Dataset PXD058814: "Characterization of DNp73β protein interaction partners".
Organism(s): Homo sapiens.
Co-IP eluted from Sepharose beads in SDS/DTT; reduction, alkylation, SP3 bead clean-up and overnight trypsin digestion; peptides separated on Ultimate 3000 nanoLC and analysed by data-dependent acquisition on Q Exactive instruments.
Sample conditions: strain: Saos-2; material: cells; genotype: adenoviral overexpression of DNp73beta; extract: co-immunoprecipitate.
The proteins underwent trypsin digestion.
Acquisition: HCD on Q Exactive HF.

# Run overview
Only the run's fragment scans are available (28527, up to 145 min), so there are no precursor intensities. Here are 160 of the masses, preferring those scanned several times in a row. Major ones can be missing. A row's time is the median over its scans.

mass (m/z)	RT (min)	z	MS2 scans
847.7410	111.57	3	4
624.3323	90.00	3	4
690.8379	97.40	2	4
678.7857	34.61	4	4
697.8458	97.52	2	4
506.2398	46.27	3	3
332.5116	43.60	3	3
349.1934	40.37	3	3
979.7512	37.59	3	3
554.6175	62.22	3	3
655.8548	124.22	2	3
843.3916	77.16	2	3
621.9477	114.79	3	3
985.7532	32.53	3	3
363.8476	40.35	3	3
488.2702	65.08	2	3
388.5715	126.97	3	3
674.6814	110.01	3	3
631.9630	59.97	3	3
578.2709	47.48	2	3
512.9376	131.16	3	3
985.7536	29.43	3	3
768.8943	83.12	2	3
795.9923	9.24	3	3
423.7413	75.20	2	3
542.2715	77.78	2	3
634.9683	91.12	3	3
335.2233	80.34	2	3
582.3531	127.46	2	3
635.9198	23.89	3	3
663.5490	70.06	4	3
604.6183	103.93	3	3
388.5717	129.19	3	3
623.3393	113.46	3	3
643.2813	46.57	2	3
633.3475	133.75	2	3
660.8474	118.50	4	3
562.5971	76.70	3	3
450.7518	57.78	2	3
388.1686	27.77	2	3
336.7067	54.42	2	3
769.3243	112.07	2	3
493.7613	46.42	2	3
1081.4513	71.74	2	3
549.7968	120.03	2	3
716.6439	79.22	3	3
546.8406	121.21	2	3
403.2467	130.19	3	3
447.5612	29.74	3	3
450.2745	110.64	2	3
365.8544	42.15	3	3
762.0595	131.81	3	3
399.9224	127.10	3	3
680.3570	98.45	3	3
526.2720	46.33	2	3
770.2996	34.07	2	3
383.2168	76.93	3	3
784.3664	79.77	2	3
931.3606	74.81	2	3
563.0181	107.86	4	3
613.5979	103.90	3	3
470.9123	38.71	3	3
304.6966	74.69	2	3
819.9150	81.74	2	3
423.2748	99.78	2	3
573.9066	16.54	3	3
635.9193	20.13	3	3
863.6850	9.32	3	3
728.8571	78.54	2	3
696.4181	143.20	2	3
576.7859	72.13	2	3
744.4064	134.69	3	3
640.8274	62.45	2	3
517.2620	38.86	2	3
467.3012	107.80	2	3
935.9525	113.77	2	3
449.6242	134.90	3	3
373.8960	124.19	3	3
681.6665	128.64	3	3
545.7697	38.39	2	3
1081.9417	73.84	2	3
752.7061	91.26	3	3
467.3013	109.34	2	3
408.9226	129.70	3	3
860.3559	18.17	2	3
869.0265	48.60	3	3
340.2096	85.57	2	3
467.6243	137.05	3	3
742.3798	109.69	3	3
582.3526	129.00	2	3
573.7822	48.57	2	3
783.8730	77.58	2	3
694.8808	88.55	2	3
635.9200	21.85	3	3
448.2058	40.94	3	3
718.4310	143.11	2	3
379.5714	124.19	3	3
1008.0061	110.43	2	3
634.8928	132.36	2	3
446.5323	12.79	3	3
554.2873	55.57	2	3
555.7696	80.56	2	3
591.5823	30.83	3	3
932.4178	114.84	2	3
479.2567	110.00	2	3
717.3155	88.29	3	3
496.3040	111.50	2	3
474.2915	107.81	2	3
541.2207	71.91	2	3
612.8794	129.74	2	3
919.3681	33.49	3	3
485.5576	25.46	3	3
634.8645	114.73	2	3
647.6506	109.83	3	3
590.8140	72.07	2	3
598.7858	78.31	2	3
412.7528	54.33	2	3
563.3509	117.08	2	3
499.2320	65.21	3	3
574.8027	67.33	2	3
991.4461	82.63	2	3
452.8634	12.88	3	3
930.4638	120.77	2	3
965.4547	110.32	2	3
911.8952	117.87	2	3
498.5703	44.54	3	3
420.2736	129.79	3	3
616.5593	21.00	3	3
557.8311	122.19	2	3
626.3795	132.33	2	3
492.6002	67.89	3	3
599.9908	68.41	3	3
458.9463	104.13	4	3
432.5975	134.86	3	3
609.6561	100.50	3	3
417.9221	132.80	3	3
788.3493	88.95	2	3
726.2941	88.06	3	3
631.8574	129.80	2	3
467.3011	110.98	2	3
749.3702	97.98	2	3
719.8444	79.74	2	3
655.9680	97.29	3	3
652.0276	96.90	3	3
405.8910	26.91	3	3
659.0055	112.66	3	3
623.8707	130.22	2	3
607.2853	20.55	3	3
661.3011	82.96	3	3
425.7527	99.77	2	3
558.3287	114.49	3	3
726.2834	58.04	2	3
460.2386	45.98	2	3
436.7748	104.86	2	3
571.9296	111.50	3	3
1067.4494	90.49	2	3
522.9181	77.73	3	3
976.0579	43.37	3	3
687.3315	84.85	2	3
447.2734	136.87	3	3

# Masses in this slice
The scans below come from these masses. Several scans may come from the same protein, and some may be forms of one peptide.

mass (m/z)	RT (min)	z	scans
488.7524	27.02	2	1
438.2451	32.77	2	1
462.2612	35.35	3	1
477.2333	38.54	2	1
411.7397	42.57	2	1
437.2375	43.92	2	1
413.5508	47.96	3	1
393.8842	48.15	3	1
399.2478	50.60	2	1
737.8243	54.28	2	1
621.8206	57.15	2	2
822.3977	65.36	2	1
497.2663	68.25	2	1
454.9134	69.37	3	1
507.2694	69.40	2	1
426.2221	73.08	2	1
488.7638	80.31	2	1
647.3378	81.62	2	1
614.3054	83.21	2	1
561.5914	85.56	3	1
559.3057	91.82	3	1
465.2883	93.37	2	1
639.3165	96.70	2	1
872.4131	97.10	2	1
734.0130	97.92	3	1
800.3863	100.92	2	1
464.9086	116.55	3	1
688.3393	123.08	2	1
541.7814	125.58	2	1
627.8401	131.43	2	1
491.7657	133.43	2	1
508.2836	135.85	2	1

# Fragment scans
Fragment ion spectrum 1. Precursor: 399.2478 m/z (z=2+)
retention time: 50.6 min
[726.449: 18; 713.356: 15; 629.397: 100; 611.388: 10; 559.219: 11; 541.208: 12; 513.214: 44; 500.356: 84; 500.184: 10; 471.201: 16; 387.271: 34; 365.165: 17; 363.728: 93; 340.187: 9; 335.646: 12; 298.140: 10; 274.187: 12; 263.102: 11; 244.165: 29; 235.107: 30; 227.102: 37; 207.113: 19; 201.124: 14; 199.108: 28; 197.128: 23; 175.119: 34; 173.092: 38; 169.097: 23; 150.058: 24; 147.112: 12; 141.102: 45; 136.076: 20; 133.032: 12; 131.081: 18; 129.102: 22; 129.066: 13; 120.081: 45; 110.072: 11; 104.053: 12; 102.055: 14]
Suggested sequence: APEIIVR
Confidence in the match: 95%
Other contenders: none close
Fragment annotation: y1 at 175.119, y2 at 274.187, y3 at 387.271, y4 at 500.356, y5 at 629.397, y6 at 726.449, y6++ at 363.728, b2 at 169.097, b3 at 298.140, y5-H2O at 611.388, a2 at 141.102, int(PE-CO) at 199.108, int(PE) at 227.102, int(PEI) at 340.187, Imm-E at 102.055

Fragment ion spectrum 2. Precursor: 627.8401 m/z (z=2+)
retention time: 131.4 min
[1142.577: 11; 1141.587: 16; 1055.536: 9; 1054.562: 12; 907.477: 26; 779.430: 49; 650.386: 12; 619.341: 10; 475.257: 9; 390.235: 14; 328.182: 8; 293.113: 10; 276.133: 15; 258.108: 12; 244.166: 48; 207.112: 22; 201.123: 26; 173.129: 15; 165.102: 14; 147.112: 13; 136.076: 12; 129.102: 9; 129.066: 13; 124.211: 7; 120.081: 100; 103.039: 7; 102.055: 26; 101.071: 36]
Suggested sequence: ISFQEFLTAAK
Confidence in the match: 99%
Other contenders: none close
Protein: Calmodulin-like protein 5 (CALML5, Q9NZT1), a common contaminant
Fragment annotation: y1 at 147.112, y4 at 390.235, y6 at 650.386, y7 at 779.430, y9 at 1054.562, y10 at 1141.587, b2 at 201.123, y1-H2O at 129.102, a2 at 173.129, int(QE) at 258.108, int(FQ) at 276.133, Imm-Q at 101.071, Imm-E at 102.055, Imm-F at 120.081

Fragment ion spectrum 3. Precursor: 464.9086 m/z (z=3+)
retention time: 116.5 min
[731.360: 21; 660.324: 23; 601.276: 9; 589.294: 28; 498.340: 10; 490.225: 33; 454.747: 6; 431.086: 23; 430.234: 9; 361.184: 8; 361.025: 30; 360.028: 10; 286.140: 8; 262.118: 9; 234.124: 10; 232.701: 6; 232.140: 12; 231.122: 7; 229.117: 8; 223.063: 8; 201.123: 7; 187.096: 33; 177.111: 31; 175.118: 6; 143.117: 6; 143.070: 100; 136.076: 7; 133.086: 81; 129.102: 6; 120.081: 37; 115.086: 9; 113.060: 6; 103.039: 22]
Suggested sequence: NFSTIVAAVEEGR
Confidence in the match: 99%
Other contenders: none close
Protein: Sarcoplasmic/endoplasmic reticulum calcium ATPase 2 (ATP2A2, P16615) (or a close relative)
Fragment annotation: y1 at 175.118, y2 at 232.140, y3 at 361.184, y4 at 490.225, y5 at 589.294, y6 at 660.324, y7 at 731.360, b2 at 262.118, y5-H2O++ at 286.140, a2 at 234.124, Imm-F at 120.081

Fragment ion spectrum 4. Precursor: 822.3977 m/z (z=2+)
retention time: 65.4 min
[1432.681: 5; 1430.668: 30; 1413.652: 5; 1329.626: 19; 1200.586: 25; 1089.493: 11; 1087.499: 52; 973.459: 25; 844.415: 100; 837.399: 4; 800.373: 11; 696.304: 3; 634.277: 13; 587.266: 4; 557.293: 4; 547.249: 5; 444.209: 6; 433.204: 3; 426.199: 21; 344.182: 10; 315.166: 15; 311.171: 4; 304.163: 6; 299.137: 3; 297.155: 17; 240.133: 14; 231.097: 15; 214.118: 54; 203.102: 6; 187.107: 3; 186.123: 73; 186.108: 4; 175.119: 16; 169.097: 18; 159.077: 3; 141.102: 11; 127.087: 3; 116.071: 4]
Suggested sequence: NVTELNEPLSNEER
Confidence in the match: 99%
Other contenders: none close
Protein: 14-3-3 protein gamma (YWHAG, P61981)
Fragment annotation: y1 at 175.119, y2 at 304.163, y3 at 433.204, y4 at 547.249, y5 at 634.277, y7 at 844.415, y8 at 973.459, y9 at 1087.499, y10 at 1200.586, y11 at 1329.626, y12 at 1430.668, b2 at 214.118, b3 at 315.166, b4 at 444.209, b5 at 557.293, b7 at 800.373, y12-NH3 at 1413.652, b3-H2O at 297.155, b4-H2O at 426.199, a2 at 186.123, int(TE-CO) at 203.102, int(TE) at 231.097, int(TEL) at 344.182

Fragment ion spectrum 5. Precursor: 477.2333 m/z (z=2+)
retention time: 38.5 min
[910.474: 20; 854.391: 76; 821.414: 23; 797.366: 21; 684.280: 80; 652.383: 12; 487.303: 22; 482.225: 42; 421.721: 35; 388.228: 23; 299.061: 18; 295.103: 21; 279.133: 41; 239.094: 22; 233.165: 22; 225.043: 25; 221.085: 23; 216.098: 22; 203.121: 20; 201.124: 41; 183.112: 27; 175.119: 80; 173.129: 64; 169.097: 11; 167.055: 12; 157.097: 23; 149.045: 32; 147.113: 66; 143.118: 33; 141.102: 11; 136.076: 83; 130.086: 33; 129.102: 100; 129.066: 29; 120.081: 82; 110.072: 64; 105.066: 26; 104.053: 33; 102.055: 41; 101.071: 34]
Suggested sequence: VGISDYGDK
Confidence in the match: 99%
Other contenders: none close
Protein: Endoplasmic reticulum resident protein 29 (ERP29, P30040)
Fragment annotation: y1 at 147.113, y4 at 482.225, y6 at 684.280, y7 at 797.366, y8 at 854.391, b2 at 157.097, y1-NH3 at 130.086, a2 at 129.102, Imm-Y at 136.076

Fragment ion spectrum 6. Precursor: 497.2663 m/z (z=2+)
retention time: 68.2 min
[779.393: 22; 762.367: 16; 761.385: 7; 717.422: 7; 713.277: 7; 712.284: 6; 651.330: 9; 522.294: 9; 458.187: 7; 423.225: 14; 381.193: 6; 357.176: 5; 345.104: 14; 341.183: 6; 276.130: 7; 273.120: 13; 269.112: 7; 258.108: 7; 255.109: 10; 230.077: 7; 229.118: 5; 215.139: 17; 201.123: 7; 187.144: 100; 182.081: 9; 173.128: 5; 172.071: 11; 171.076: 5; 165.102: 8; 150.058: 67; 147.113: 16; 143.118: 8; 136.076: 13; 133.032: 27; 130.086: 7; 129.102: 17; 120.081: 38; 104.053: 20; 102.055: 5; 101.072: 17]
Suggested sequence: TLQEVFEK
Confidence in the match: 99%
Other contenders: none close
Protein: Nucleolin (NCL, P19338)
Fragment annotation: y1 at 147.113, y3 at 423.225, y4 at 522.294, y5 at 651.330, y6 at 779.393, b2 at 215.139, y1-H2O at 129.102, y1-NH3 at 130.086, y6-H2O at 761.385, y6-NH3 at 762.367, y6-H2O++ at 381.193, a2 at 187.144, int(EV-CO) at 201.123, int(EV) at 229.118, int(QE) at 258.108, int(QEV) at 357.176, Imm-Q at 101.072, Imm-E at 102.055, Imm-F at 120.081

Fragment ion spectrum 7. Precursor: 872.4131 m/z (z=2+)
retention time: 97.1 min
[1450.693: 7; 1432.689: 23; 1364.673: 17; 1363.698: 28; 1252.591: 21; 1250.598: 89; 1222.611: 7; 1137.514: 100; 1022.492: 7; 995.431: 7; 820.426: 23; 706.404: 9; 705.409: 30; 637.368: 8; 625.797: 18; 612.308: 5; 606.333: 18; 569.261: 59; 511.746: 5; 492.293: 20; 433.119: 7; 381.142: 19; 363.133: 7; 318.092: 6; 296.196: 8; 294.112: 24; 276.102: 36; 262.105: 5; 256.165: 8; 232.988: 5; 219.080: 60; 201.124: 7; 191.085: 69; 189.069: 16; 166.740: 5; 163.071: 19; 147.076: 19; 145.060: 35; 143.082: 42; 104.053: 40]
Suggested sequence: AAIVHNVDSDDLISMGS
Confidence in the match: 99%
Other contenders: none close
Protein: E3 ubiquitin-protein ligase RNF13 (RNF13, O43567)
Fragment annotation: y2 at 163.071, y3 at 294.112, y4 at 381.142, b2 at 143.082, b3 at 256.165, b5 at 492.293, b6 at 606.333, b7 at 705.409, b8 at 820.426, b10 at 1022.492, b10++ at 511.746, b11 at 1137.514, b11++ at 569.261, b12 at 1250.598, b12++ at 625.797, b13 at 1363.698, b14 at 1450.693, y2-H2O at 145.060, y3-H2O at 276.102, y4-H2O at 363.133, b14-H2O at 1432.689, a12 at 1222.611, int(MG) at 189.069, int(SM-CO) at 191.085, int(IS) at 201.124, int(SM) at 219.080, int(DSD) at 318.092, int(DSDD) at 433.119, Imm-M at 104.053

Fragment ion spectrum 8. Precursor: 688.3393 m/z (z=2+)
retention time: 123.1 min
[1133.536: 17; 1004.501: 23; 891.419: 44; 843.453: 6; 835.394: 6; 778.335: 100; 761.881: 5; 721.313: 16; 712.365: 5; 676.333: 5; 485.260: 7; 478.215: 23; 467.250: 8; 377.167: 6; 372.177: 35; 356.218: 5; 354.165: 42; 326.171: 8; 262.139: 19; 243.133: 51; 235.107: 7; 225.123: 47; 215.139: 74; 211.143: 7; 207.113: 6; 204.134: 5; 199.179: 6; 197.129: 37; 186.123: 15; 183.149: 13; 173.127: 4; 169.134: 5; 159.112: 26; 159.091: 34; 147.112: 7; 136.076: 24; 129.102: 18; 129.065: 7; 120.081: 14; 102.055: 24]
Suggested sequence: ELELLGGWTDDK
Confidence in the match: 99%
Other contenders: none close
Protein: SH3 domain-binding protein 4 (SH3BP4, Q9P0V3)
Fragment annotation: y1 at 147.112, y2 at 262.139, y3 at 377.167, y4 at 478.215, y6 at 721.313, y7 at 778.335, y8 at 891.419, y9 at 1004.501, y10 at 1133.536, b2 at 243.133, b3 at 372.177, b4 at 485.260, y1-H2O at 129.102, b2-H2O at 225.123, b3-H2O at 354.165, b4-H2O at 467.250, a1 at 102.055, a2 at 215.139, int(LEL) at 356.218, Imm-W at 159.091

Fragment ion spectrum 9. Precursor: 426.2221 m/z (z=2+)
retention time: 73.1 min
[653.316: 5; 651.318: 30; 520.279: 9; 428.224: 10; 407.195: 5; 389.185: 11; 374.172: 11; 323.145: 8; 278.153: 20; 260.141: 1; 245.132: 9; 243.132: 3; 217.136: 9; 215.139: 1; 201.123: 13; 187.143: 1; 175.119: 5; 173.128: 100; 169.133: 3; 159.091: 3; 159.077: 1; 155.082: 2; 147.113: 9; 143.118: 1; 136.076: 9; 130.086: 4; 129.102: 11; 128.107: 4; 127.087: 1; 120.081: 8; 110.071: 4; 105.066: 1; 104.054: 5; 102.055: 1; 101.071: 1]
Suggested sequence: SIMLEMK
Confidence in the match: 99%
Other contenders: none close
Protein: Heterogeneous nuclear ribonucleoprotein U-like protein 2 (HNRNPUL2, Q1KMD3)
Fragment annotation: y1 at 147.113, y2 at 278.153, y3 at 407.195, y4 at 520.279, y5 at 651.318, b2 at 201.123, y1-H2O at 129.102, y1-NH3 at 130.086, y2-H2O at 260.141, y3-H2O at 389.185, a2 at 173.128, int(LE-CO) at 215.139, int(IM-CO) at 217.136, int(LE) at 243.132, int(IM) at 245.132, int(MLE) at 374.172, Imm-E at 102.055, Imm-M at 104.054

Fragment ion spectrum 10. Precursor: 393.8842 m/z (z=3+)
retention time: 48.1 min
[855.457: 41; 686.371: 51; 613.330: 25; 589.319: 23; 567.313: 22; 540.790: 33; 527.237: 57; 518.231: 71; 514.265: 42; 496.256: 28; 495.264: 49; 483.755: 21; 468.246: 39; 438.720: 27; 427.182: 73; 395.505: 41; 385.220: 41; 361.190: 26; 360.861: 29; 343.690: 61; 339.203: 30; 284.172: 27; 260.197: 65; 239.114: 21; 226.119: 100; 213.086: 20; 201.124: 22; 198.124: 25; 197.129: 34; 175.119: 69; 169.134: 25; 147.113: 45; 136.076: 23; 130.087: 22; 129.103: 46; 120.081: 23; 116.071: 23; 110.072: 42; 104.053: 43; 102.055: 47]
Suggested sequence: VPQIEVETHK
Confidence in the match: 99%
Other contenders: none close
Protein: Cytoplasmic dynein 1 heavy chain 1 (DYNC1H1, Q14204)
Fragment annotation: y1 at 147.113, y2 at 284.172, y3 at 385.220, y4 at 514.265, y5 at 613.330, y7 at 855.457, y9++ at 540.790, y9+++ at 360.861, b2 at 197.129, b5 at 567.313, y1-H2O at 129.103, y1-NH3 at 130.087, y4-H2O at 496.256, a2 at 169.134, int(PQI) at 339.203, int(PQIE) at 468.246, Imm-E at 102.055, Imm-H at 110.072

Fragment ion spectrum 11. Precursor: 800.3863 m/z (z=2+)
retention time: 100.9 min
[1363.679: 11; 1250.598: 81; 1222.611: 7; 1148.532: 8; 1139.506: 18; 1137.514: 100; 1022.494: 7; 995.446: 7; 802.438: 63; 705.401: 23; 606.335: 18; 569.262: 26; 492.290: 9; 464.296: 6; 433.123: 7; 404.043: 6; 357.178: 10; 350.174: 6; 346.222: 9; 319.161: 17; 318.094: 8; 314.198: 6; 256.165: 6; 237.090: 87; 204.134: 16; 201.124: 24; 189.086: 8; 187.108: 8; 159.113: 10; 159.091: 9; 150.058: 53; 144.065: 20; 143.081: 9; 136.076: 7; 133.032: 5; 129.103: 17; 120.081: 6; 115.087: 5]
Compared with scan 7, the neutral mass is about 144.05 Da lighter. The peaks in common include that scan's b5, b6, b7, b10, b11, b11++, b12 and b13. Moved by the same mass: scan 7's y3 to 150.058 (y1 here), y4 to 237.090 (y2 here).
Suggested sequence: AAIVHNVDSDDLISM
Confidence in the match: 99%
Other contenders: none close
Protein: E3 ubiquitin-protein ligase RNF13 (RNF13, O43567)
Fragment annotation: y1 at 150.058, y2 at 237.090, y3 at 350.174, b2 at 143.081, b3 at 256.165, b5 at 492.290, b6 at 606.335, b7 at 705.401, b10 at 1022.494, b11 at 1137.514, b11++ at 569.262, b12 at 1250.598, b13 at 1363.679, a2 at 115.087, a5 at 464.296, a12 at 1222.611, int(IS) at 201.124, int(DSD) at 318.094

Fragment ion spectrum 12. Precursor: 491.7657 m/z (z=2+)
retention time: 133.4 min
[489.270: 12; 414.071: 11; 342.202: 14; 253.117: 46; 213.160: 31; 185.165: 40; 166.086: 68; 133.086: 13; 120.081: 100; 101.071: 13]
Suggested sequence: IVEFLQSF
Confidence in the match: 99%
Other contenders: none close
Protein: Sarcoplasmic/endoplasmic reticulum calcium ATPase 2 (ATP2A2, P16615)
Fragment annotation: y1 at 166.086, y2 at 253.117, b2 at 213.160, b3 at 342.202, b4 at 489.270, a2 at 185.165, Imm-Q at 101.071, Imm-F at 120.081

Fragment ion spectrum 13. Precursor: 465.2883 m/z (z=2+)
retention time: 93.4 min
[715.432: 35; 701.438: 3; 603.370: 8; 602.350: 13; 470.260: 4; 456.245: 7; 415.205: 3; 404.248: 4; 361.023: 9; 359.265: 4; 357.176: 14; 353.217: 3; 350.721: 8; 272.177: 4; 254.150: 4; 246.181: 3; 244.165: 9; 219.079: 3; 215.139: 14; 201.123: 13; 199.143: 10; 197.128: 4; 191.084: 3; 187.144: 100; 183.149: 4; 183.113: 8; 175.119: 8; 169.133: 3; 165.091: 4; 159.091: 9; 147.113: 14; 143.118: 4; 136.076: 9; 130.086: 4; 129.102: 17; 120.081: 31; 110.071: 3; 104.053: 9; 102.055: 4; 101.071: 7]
Suggested sequence: TLINELVK
Confidence in the match: 90%
Other contenders: none close
Protein: Cytoplasmic dynein 1 heavy chain 1 (DYNC1H1, Q14204)
Fragment annotation: y1 at 147.113, y2 at 246.181, y3 at 359.265, y5 at 602.350, y6 at 715.432, b2 at 215.139, y1-H2O at 129.102, y1-NH3 at 130.086, b2-H2O at 197.128, a2 at 187.144, int(INE) at 357.176, int(NELV) at 456.245, int(LINE) at 470.260, Imm-E at 102.055

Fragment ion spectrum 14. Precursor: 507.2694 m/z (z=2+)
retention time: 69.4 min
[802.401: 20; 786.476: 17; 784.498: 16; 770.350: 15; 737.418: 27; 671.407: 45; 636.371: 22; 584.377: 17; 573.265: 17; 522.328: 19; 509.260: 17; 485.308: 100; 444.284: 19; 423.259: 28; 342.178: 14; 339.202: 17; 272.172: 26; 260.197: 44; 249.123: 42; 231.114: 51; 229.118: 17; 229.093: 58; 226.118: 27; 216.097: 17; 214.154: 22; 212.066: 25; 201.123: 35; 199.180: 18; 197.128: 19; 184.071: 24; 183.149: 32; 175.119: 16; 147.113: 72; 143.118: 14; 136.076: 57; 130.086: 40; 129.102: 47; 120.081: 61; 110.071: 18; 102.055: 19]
Suggested sequence: EFTNVYIK
Confidence in the match: 98%
Other contenders: none close
Protein: Polyadenylate-binding protein 1 (PABPC1, P11940) (or a close relative)
Fragment annotation: y1 at 147.113, y2 at 260.197, y3 at 423.259, y4 at 522.328, y5 at 636.371, y6 at 737.418, y1-H2O at 129.102, y1-NH3 at 130.086, b5-H2O at 573.265, a1 at 102.055, a2 at 249.123, Imm-F at 120.081, Imm-Y at 136.076

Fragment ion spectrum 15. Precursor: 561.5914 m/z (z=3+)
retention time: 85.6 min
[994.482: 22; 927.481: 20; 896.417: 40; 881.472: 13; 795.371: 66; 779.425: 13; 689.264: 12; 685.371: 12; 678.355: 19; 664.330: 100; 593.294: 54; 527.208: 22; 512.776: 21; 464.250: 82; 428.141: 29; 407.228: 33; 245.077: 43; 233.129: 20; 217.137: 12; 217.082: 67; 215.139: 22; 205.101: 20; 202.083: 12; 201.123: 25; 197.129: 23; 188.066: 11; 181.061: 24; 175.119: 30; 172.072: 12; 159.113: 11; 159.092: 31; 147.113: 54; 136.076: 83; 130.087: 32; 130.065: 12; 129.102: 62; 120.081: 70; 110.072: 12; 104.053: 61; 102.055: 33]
Suggested sequence: DENSVELTMAEGPYK
Confidence in the match: 99%
Other contenders: none close
Protein: Neutral alpha-glucosidase AB (GANAB, Q14697)
Fragment annotation: y1 at 147.113, y3 at 407.228, y4 at 464.250, y5 at 593.294, y6 at 664.330, y7 at 795.371, y8 at 896.417, b2 at 245.077, y1-H2O at 129.102, y1-NH3 at 130.087, b4-H2O at 428.141, b5-H2O at 527.208, a2 at 217.082, int(LT-H2O) at 197.129, int(NS) at 202.083, int(LT) at 215.139, Imm-E at 102.055, Imm-M at 104.053, Imm-Y at 136.076

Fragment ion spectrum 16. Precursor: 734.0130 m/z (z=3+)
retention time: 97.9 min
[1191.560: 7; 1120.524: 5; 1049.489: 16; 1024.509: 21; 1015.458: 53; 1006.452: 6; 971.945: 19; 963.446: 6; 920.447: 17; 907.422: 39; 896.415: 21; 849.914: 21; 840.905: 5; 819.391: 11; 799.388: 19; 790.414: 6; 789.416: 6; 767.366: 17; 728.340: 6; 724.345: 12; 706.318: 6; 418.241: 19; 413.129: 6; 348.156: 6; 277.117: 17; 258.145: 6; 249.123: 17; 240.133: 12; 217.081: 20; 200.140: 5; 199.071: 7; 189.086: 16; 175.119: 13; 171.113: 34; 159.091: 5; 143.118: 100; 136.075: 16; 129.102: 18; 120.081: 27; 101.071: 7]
Suggested sequence: GLSEDTTEETLKESFDGSVR
Confidence in the match: 99%
Other contenders: none close
Protein: Nucleolin (NCL, P19338)
Fragment annotation: y1 at 175.119, y4 at 418.241, y7 at 767.366, y8 at 896.415, y9 at 1024.509, y14++ at 799.388, y15++ at 849.914, y16++ at 907.422, y17++ at 971.945, y18++ at 1015.458, b2 at 171.113, b3 at 258.145, y15-H2O++ at 840.905, y18-H2O++ at 1006.452, b3-H2O at 240.133, a2 at 143.118, prec-NH3+++ at 728.340, int(SE-CO) at 189.086, int(SE-H2O) at 199.071, int(SE) at 217.081, Imm-F at 120.081

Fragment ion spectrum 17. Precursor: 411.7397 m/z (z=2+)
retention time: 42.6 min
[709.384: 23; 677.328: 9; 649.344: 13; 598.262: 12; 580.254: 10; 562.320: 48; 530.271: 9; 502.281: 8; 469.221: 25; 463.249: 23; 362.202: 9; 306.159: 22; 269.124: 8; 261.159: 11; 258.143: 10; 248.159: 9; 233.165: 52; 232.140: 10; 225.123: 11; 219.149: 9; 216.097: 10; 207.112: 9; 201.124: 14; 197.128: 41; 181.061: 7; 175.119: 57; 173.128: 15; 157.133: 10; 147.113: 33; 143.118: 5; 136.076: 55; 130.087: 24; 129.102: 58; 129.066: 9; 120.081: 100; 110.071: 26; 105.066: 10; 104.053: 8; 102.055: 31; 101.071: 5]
Suggested sequence: IFVTTKN
Confidence in the match: 95%
Other contenders: none close
Protein: Vinculin (VCL, P18206)
Fragment annotation: y3 at 362.202, y4 at 463.249, y6 at 709.384, b2 at 261.159, b5 at 562.320, a2 at 233.165, Imm-F at 120.081

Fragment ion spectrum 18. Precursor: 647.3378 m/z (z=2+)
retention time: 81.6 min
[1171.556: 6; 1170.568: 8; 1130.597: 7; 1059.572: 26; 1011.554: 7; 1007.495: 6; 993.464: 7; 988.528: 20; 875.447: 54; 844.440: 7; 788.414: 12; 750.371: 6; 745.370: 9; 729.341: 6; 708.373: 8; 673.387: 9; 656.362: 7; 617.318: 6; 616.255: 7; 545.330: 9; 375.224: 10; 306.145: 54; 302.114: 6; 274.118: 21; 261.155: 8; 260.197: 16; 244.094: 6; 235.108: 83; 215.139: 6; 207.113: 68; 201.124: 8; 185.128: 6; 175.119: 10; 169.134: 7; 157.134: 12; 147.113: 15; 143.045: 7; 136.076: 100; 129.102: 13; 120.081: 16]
Suggested sequence: YAALSDQGLDIK
Confidence in the match: 99%
Other contenders: none close
Protein: Palladin (PALLD, Q8WX93)
Fragment annotation: y1 at 147.113, y2 at 260.197, y3 at 375.224, y5 at 545.330, y6 at 673.387, y7 at 788.414, y8 at 875.447, y9 at 988.528, y10 at 1059.572, y11 at 1130.597, b2 at 235.108, b3 at 306.145, y1-H2O at 129.102, y6-NH3 at 656.362, a2 at 207.113, int(AL-CO) at 157.134, int(AL) at 185.128, int(LS) at 201.124, int(DQ) at 244.094, Imm-Y at 136.076

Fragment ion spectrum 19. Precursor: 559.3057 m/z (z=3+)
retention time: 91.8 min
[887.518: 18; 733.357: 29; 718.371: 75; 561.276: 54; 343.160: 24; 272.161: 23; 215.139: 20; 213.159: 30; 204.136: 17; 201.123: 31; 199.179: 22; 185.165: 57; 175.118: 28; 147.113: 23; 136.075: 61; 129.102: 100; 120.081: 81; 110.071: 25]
Suggested sequence: unidentified

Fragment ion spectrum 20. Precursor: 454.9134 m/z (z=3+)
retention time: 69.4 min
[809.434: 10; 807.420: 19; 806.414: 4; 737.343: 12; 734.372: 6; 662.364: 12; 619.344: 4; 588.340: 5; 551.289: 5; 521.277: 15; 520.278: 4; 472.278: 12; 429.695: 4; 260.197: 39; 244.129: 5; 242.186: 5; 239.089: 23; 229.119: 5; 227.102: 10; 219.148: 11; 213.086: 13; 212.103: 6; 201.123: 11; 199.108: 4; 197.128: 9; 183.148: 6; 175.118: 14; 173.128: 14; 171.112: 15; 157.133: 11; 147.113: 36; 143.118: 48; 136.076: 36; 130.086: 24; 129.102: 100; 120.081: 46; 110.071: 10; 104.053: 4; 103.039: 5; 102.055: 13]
Suggested sequence: no confident match

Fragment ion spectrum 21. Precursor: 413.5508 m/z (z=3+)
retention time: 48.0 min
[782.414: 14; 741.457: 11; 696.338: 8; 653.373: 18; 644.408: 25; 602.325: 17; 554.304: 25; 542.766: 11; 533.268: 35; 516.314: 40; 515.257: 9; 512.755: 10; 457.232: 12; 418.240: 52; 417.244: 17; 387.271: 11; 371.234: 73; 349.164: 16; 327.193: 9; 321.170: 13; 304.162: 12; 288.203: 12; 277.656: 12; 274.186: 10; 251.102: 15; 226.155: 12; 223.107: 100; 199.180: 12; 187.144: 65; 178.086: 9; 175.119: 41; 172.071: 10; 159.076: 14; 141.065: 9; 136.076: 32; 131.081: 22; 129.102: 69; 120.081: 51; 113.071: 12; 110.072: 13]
Suggested sequence: TLKESFDGSVR
Confidence in the match: 99%
Other contenders: none close
Protein: Nucleolin (NCL, P19338)
Fragment annotation: y1 at 175.119, y2 at 274.186, y4 at 418.240, y5 at 533.268, y9++ at 512.755, y5-H2O at 515.257, a2 at 187.144, Imm-F at 120.081

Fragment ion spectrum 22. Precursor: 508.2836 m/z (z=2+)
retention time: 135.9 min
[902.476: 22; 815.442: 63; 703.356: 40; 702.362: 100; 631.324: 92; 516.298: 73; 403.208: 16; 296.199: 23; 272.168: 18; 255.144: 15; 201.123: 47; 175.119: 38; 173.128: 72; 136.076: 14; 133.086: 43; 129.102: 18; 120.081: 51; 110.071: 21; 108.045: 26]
Suggested sequence: LSLADLMPR
Confidence in the match: 99%
Other contenders: none close
Protein: Exosome RNA helicase MTR4 (MTREX, P42285)
Fragment annotation: y1 at 175.119, y2 at 272.168, y3 at 403.208, y4 at 516.298, y5 at 631.324, y6 at 702.362, y7 at 815.442, y8 at 902.476, b2 at 201.123, y2-NH3 at 255.144, b3-H2O at 296.199, a2 at 173.128

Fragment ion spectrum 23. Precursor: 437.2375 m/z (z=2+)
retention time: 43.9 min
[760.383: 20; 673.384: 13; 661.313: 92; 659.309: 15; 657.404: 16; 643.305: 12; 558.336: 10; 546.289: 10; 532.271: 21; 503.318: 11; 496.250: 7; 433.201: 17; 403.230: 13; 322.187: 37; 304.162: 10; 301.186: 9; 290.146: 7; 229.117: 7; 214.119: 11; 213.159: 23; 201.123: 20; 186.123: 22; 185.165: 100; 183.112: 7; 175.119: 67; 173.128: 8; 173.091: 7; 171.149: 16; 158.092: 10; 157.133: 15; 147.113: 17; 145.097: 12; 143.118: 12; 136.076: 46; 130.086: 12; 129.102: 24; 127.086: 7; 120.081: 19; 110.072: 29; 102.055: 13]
Suggested sequence: LVELDER
Confidence in the match: 45%
Other contenders: IVEEAQGK [40%]; other [15%]
The fragments do not clearly separate these candidates.
Fragment annotation, taking the likeliest candidate: y1 at 175.119, y2 at 304.162, y4 at 532.271, y5 at 661.313, y6 at 760.383, b2 at 213.159, y1-NH3 at 158.092, y5-H2O at 643.305, a2 at 185.165, int(VE-CO) at 201.123, int(VE) at 229.117, Imm-E at 102.055

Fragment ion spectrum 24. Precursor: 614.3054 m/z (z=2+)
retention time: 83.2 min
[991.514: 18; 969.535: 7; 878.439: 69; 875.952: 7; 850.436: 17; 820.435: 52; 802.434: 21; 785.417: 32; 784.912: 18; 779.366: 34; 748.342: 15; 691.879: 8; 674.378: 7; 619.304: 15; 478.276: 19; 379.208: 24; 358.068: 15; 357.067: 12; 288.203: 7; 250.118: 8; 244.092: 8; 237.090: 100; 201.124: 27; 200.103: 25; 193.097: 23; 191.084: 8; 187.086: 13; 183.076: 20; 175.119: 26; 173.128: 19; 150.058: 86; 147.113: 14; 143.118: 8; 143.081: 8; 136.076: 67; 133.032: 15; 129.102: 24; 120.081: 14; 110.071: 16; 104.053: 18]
Suggested sequence: LQHVEDGVLSM
Confidence in the match: 99%
Other contenders: none close
Protein: Cytoskeleton-associated protein 4 (CKAP4, Q07065)
Fragment annotation: y1 at 150.058, y2 at 237.090, b3 at 379.208, b4 at 478.276, b7 at 779.366, b8 at 878.439, b9 at 991.514, a8 at 850.436, int(LS-CO) at 173.128, int(LS) at 201.124, Imm-M at 104.053, Imm-H at 110.071

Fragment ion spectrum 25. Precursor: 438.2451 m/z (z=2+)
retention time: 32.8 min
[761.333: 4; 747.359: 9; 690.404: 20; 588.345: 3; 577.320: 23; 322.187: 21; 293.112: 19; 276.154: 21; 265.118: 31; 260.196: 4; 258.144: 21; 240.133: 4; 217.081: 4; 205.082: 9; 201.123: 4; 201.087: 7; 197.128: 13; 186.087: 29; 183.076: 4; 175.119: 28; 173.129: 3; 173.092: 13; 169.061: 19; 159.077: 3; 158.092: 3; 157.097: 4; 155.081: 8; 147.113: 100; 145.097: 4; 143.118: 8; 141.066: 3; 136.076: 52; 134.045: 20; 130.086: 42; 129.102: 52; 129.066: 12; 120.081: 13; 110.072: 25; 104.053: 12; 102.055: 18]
Suggested sequence: GQISETLK
Confidence in the match: 65%
Other contenders: other [35%]
Protein: Hexokinase-1 (HK1, P19367), if the peptide is right
Fragment annotation: y1 at 147.113, y2 at 260.196, y5 at 577.320, y6 at 690.404, b2 at 186.087, y1-H2O at 129.102, y1-NH3 at 130.086, b2-NH3 at 169.061, a2 at 158.092, Imm-E at 102.055

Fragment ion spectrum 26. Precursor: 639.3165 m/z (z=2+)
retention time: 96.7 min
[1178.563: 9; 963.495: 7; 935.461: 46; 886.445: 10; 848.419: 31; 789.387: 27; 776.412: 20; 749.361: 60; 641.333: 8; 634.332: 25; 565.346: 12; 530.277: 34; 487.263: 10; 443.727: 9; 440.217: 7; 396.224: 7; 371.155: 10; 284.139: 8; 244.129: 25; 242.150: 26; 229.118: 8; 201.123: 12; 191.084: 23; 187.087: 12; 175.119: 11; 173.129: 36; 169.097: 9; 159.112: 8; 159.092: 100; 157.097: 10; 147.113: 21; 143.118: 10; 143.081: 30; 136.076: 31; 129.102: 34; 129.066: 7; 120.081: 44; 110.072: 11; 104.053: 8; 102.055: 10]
Suggested sequence: VGWSVDFSRPQ
Confidence in the match: 99%
Other contenders: none close
Protein: Heterogeneous nuclear ribonucleoprotein U-like protein 2 (HNRNPUL2, Q1KMD3)
Fragment annotation: y2 at 244.129, y4 at 487.263, y5 at 634.332, y6 at 749.361, y7 at 848.419, y8 at 935.461, y10 at 1178.563, b2 at 157.097, y1-H2O at 129.066, a2 at 129.102, Imm-F at 120.081, Imm-W at 159.092

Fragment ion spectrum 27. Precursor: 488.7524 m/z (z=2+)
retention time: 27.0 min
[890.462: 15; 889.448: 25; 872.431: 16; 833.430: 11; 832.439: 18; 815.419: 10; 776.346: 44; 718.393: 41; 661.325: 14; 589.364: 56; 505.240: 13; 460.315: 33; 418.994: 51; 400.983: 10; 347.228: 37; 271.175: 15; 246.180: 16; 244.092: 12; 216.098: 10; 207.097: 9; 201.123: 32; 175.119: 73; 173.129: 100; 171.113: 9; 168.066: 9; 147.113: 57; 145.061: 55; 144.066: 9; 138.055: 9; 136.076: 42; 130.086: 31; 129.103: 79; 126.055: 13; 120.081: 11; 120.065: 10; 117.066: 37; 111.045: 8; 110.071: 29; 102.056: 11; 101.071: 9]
Suggested sequence: SGNEELTVK
Confidence in the match: 99%
Other contenders: none close
Protein: Endoplasmin (HSP90B1, P14625)
Fragment annotation: y1 at 147.113, y2 at 246.180, y3 at 347.228, y4 at 460.315, y6 at 718.393, y7 at 832.439, b2 at 145.061, y1-H2O at 129.103, y1-NH3 at 130.086, y7-NH3 at 815.419, y8-NH3 at 872.431, a2 at 117.066, Imm-E at 102.056

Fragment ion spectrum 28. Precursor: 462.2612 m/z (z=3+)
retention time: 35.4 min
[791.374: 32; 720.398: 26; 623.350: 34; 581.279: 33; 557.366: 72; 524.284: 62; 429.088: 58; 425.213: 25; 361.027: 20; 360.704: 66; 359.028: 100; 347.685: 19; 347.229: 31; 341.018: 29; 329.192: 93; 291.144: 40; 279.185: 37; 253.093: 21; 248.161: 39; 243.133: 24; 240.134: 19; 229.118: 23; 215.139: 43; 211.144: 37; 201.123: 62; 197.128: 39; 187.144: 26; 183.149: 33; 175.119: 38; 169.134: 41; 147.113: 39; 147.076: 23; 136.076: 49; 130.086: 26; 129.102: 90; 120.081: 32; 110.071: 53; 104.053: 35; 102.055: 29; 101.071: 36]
Suggested sequence: LEKEEAQPIVTK
Confidence in the match: 90%
Other contenders: none close
Protein: Heterogeneous nuclear ribonucleoprotein U-like protein 2 (HNRNPUL2, Q1KMD3)
Fragment annotation: y1 at 147.113, y2 at 248.161, y3 at 347.229, y5 at 557.366, y5++ at 279.185, b2 at 243.133, y1-H2O at 129.102, y1-NH3 at 130.086, a2 at 215.139, Imm-Q at 101.071, Imm-E at 102.055

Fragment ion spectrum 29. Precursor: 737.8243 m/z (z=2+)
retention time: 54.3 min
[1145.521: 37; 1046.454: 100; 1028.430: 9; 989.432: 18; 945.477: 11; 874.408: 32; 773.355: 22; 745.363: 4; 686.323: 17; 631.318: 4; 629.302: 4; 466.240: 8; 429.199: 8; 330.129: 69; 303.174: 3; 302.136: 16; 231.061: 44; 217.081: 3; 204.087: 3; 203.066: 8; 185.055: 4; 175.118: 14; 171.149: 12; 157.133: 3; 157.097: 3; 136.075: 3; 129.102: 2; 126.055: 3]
Suggested sequence: DDVVGDTSGYYQR
Confidence in the match: 99%
Other contenders: none close
Protein: Annexin A5 (ANXA5, P08758)
Fragment annotation: y1 at 175.118, y2 at 303.174, y3 at 466.240, y4 at 629.302, y5 at 686.323, y6 at 773.355, y7 at 874.408, y8 at 989.432, y9 at 1046.454, y10 at 1145.521, b2 at 231.061, b3 at 330.129, b4 at 429.199, y9-H2O at 1028.430, a2 at 203.066, a3 at 302.136, int(VG-CO) at 129.102, int(VG) at 157.097, int(DT) at 217.081, Imm-Y at 136.075

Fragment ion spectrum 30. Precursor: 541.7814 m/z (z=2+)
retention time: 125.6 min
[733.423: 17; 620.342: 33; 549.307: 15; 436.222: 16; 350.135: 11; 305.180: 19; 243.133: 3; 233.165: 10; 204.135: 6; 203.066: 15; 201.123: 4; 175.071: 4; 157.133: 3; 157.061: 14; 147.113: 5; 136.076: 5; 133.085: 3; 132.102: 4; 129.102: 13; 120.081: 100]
Suggested sequence: SDFLALMTGK
Confidence in the match: 99%
Other contenders: none close
Protein: Sterol carrier protein 2 (SCP2, P22307)
Fragment annotation: y1 at 147.113, y2 at 204.135, y3 at 305.180, y4 at 436.222, y5 at 549.307, y6 at 620.342, y7 at 733.423, b2 at 203.066, b3 at 350.135, y1-H2O at 129.102, a2 at 175.071, Imm-F at 120.081

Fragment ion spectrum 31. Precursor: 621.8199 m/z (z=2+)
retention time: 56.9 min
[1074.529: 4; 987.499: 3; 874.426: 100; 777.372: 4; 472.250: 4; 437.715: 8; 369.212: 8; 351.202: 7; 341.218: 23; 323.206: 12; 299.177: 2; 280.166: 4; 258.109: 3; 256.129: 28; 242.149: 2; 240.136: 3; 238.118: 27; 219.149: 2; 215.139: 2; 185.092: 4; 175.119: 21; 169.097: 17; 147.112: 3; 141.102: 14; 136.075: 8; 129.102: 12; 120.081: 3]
Suggested sequence: APSLPNTSEAQK
Confidence in the match: 90%
Other contenders: none close
Protein: Probable ATP-dependent RNA helicase DDX10 (DDX10, Q13206)
Fragment annotation: y1 at 147.112, y7 at 777.372, y8 at 874.426, y8++ at 437.715, y9 at 987.499, y10 at 1074.529, b2 at 169.097, b3 at 256.129, b4 at 369.212, y1-H2O at 129.102, b3-H2O at 238.118, b4-H2O at 351.202, a2 at 141.102, a4 at 341.218, int(PS) at 185.092

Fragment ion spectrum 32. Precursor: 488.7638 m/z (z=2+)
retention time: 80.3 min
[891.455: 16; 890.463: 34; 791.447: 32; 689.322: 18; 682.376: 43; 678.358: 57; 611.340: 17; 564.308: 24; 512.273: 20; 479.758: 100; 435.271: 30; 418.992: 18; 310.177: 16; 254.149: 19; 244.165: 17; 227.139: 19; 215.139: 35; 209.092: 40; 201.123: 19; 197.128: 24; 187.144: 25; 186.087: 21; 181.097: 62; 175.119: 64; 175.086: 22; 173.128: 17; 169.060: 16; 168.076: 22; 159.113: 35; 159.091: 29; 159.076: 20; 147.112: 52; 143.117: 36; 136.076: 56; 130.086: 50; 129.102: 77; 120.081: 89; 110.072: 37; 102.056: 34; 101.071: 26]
Suggested sequence: QGINEFLR
Confidence in the match: 99%
Other contenders: none close
Protein: Protein disulfide-isomerase A6 (PDIA6, Q15084)
Fragment annotation: y1 at 175.119, y3 at 435.271, y4 at 564.308, y5 at 678.358, y6 at 791.447, b2 at 186.087, b6 at 689.322, b2-H2O at 168.076, b2-NH3 at 169.060, a1 at 101.071, prec-H2O++ at 479.758, Imm-E at 102.056, Imm-F at 120.081

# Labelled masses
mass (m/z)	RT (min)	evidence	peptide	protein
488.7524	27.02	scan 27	SGNEELTVK	HSP90B1
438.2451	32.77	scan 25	GQISETLK (uncertain)	HK1, if the peptide is right
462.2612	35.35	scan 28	LEKEEAQPIVTK	HNRNPUL2
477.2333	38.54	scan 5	VGISDYGDK	ERP29
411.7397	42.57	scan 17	IFVTTKN	VCL
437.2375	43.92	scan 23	LVELDER (only a guess)	-
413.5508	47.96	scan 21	TLKESFDGSVR	NCL
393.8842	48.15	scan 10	VPQIEVETHK	DYNC1H1
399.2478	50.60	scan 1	APEIIVR	-
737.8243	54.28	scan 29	DDVVGDTSGYYQR	ANXA5
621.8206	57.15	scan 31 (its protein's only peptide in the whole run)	APSLPNTSEAQK	DDX10 (rests on one peptide)
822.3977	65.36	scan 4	NVTELNEPLSNEER	YWHAG
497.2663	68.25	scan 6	TLQEVFEK	NCL
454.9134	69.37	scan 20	unassigned	-
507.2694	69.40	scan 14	EFTNVYIK	PABPC1 (or a close relative)
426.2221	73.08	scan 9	SIMLEMK	HNRNPUL2
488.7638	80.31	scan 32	QGINEFLR	PDIA6
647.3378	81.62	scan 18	YAALSDQGLDIK	PALLD
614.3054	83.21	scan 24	LQHVEDGVLSM	CKAP4
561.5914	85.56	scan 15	DENSVELTMAEGPYK	GANAB
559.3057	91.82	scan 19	unassigned	-
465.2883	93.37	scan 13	TLINELVK	DYNC1H1
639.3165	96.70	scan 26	VGWSVDFSRPQ	HNRNPUL2
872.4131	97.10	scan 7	AAIVHNVDSDDLISMGS	RNF13
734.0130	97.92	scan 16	GLSEDTTEETLKESFDGSVR	NCL
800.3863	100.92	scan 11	AAIVHNVDSDDLISM	RNF13
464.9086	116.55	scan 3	NFSTIVAAVEEGR	ATP2A2 (or a close relative)
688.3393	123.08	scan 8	ELELLGGWTDDK	SH3BP4
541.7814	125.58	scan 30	SDFLALMTGK	SCP2
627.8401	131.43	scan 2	ISFQEFLTAAK	CALML5, a contaminant
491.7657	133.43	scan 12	IVEFLQSF	ATP2A2
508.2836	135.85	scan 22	LSLADLMPR	MTREX

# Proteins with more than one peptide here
- Scans 3 and 12: 2 peptides of Sarcoplasmic/endoplasmic reticulum calcium ATPase 2 (ATP2A2, P16615). These scans cover residues 686-693 and 738-750 of its 1042 residues. 1 of the peptides could also come from a close relative.
- Scans 6, 16 and 21: 3 peptides of Nucleolin (NCL, P19338). These scans cover residues 501-508 and 578-597 of its 710 residues.
- Scans 7 and 11: 2 peptides of E3 ubiquitin-protein ligase RNF13 (RNF13, O43567). These scans cover residues 118-134 of its 381 residues.
- Scans 9, 26 and 28: 3 peptides of Heterogeneous nuclear ribonucleoprotein U-like protein 2 (HNRNPUL2, Q1KMD3). These scans cover residues 316-326, 587-593 and 613-624 of its 747 residues.
- Scans 10 and 13: 2 peptides of Cytoplasmic dynein 1 heavy chain 1 (DYNC1H1, Q14204). These scans cover residues 2552-2561 and 4450-4457 of its 4646 residues.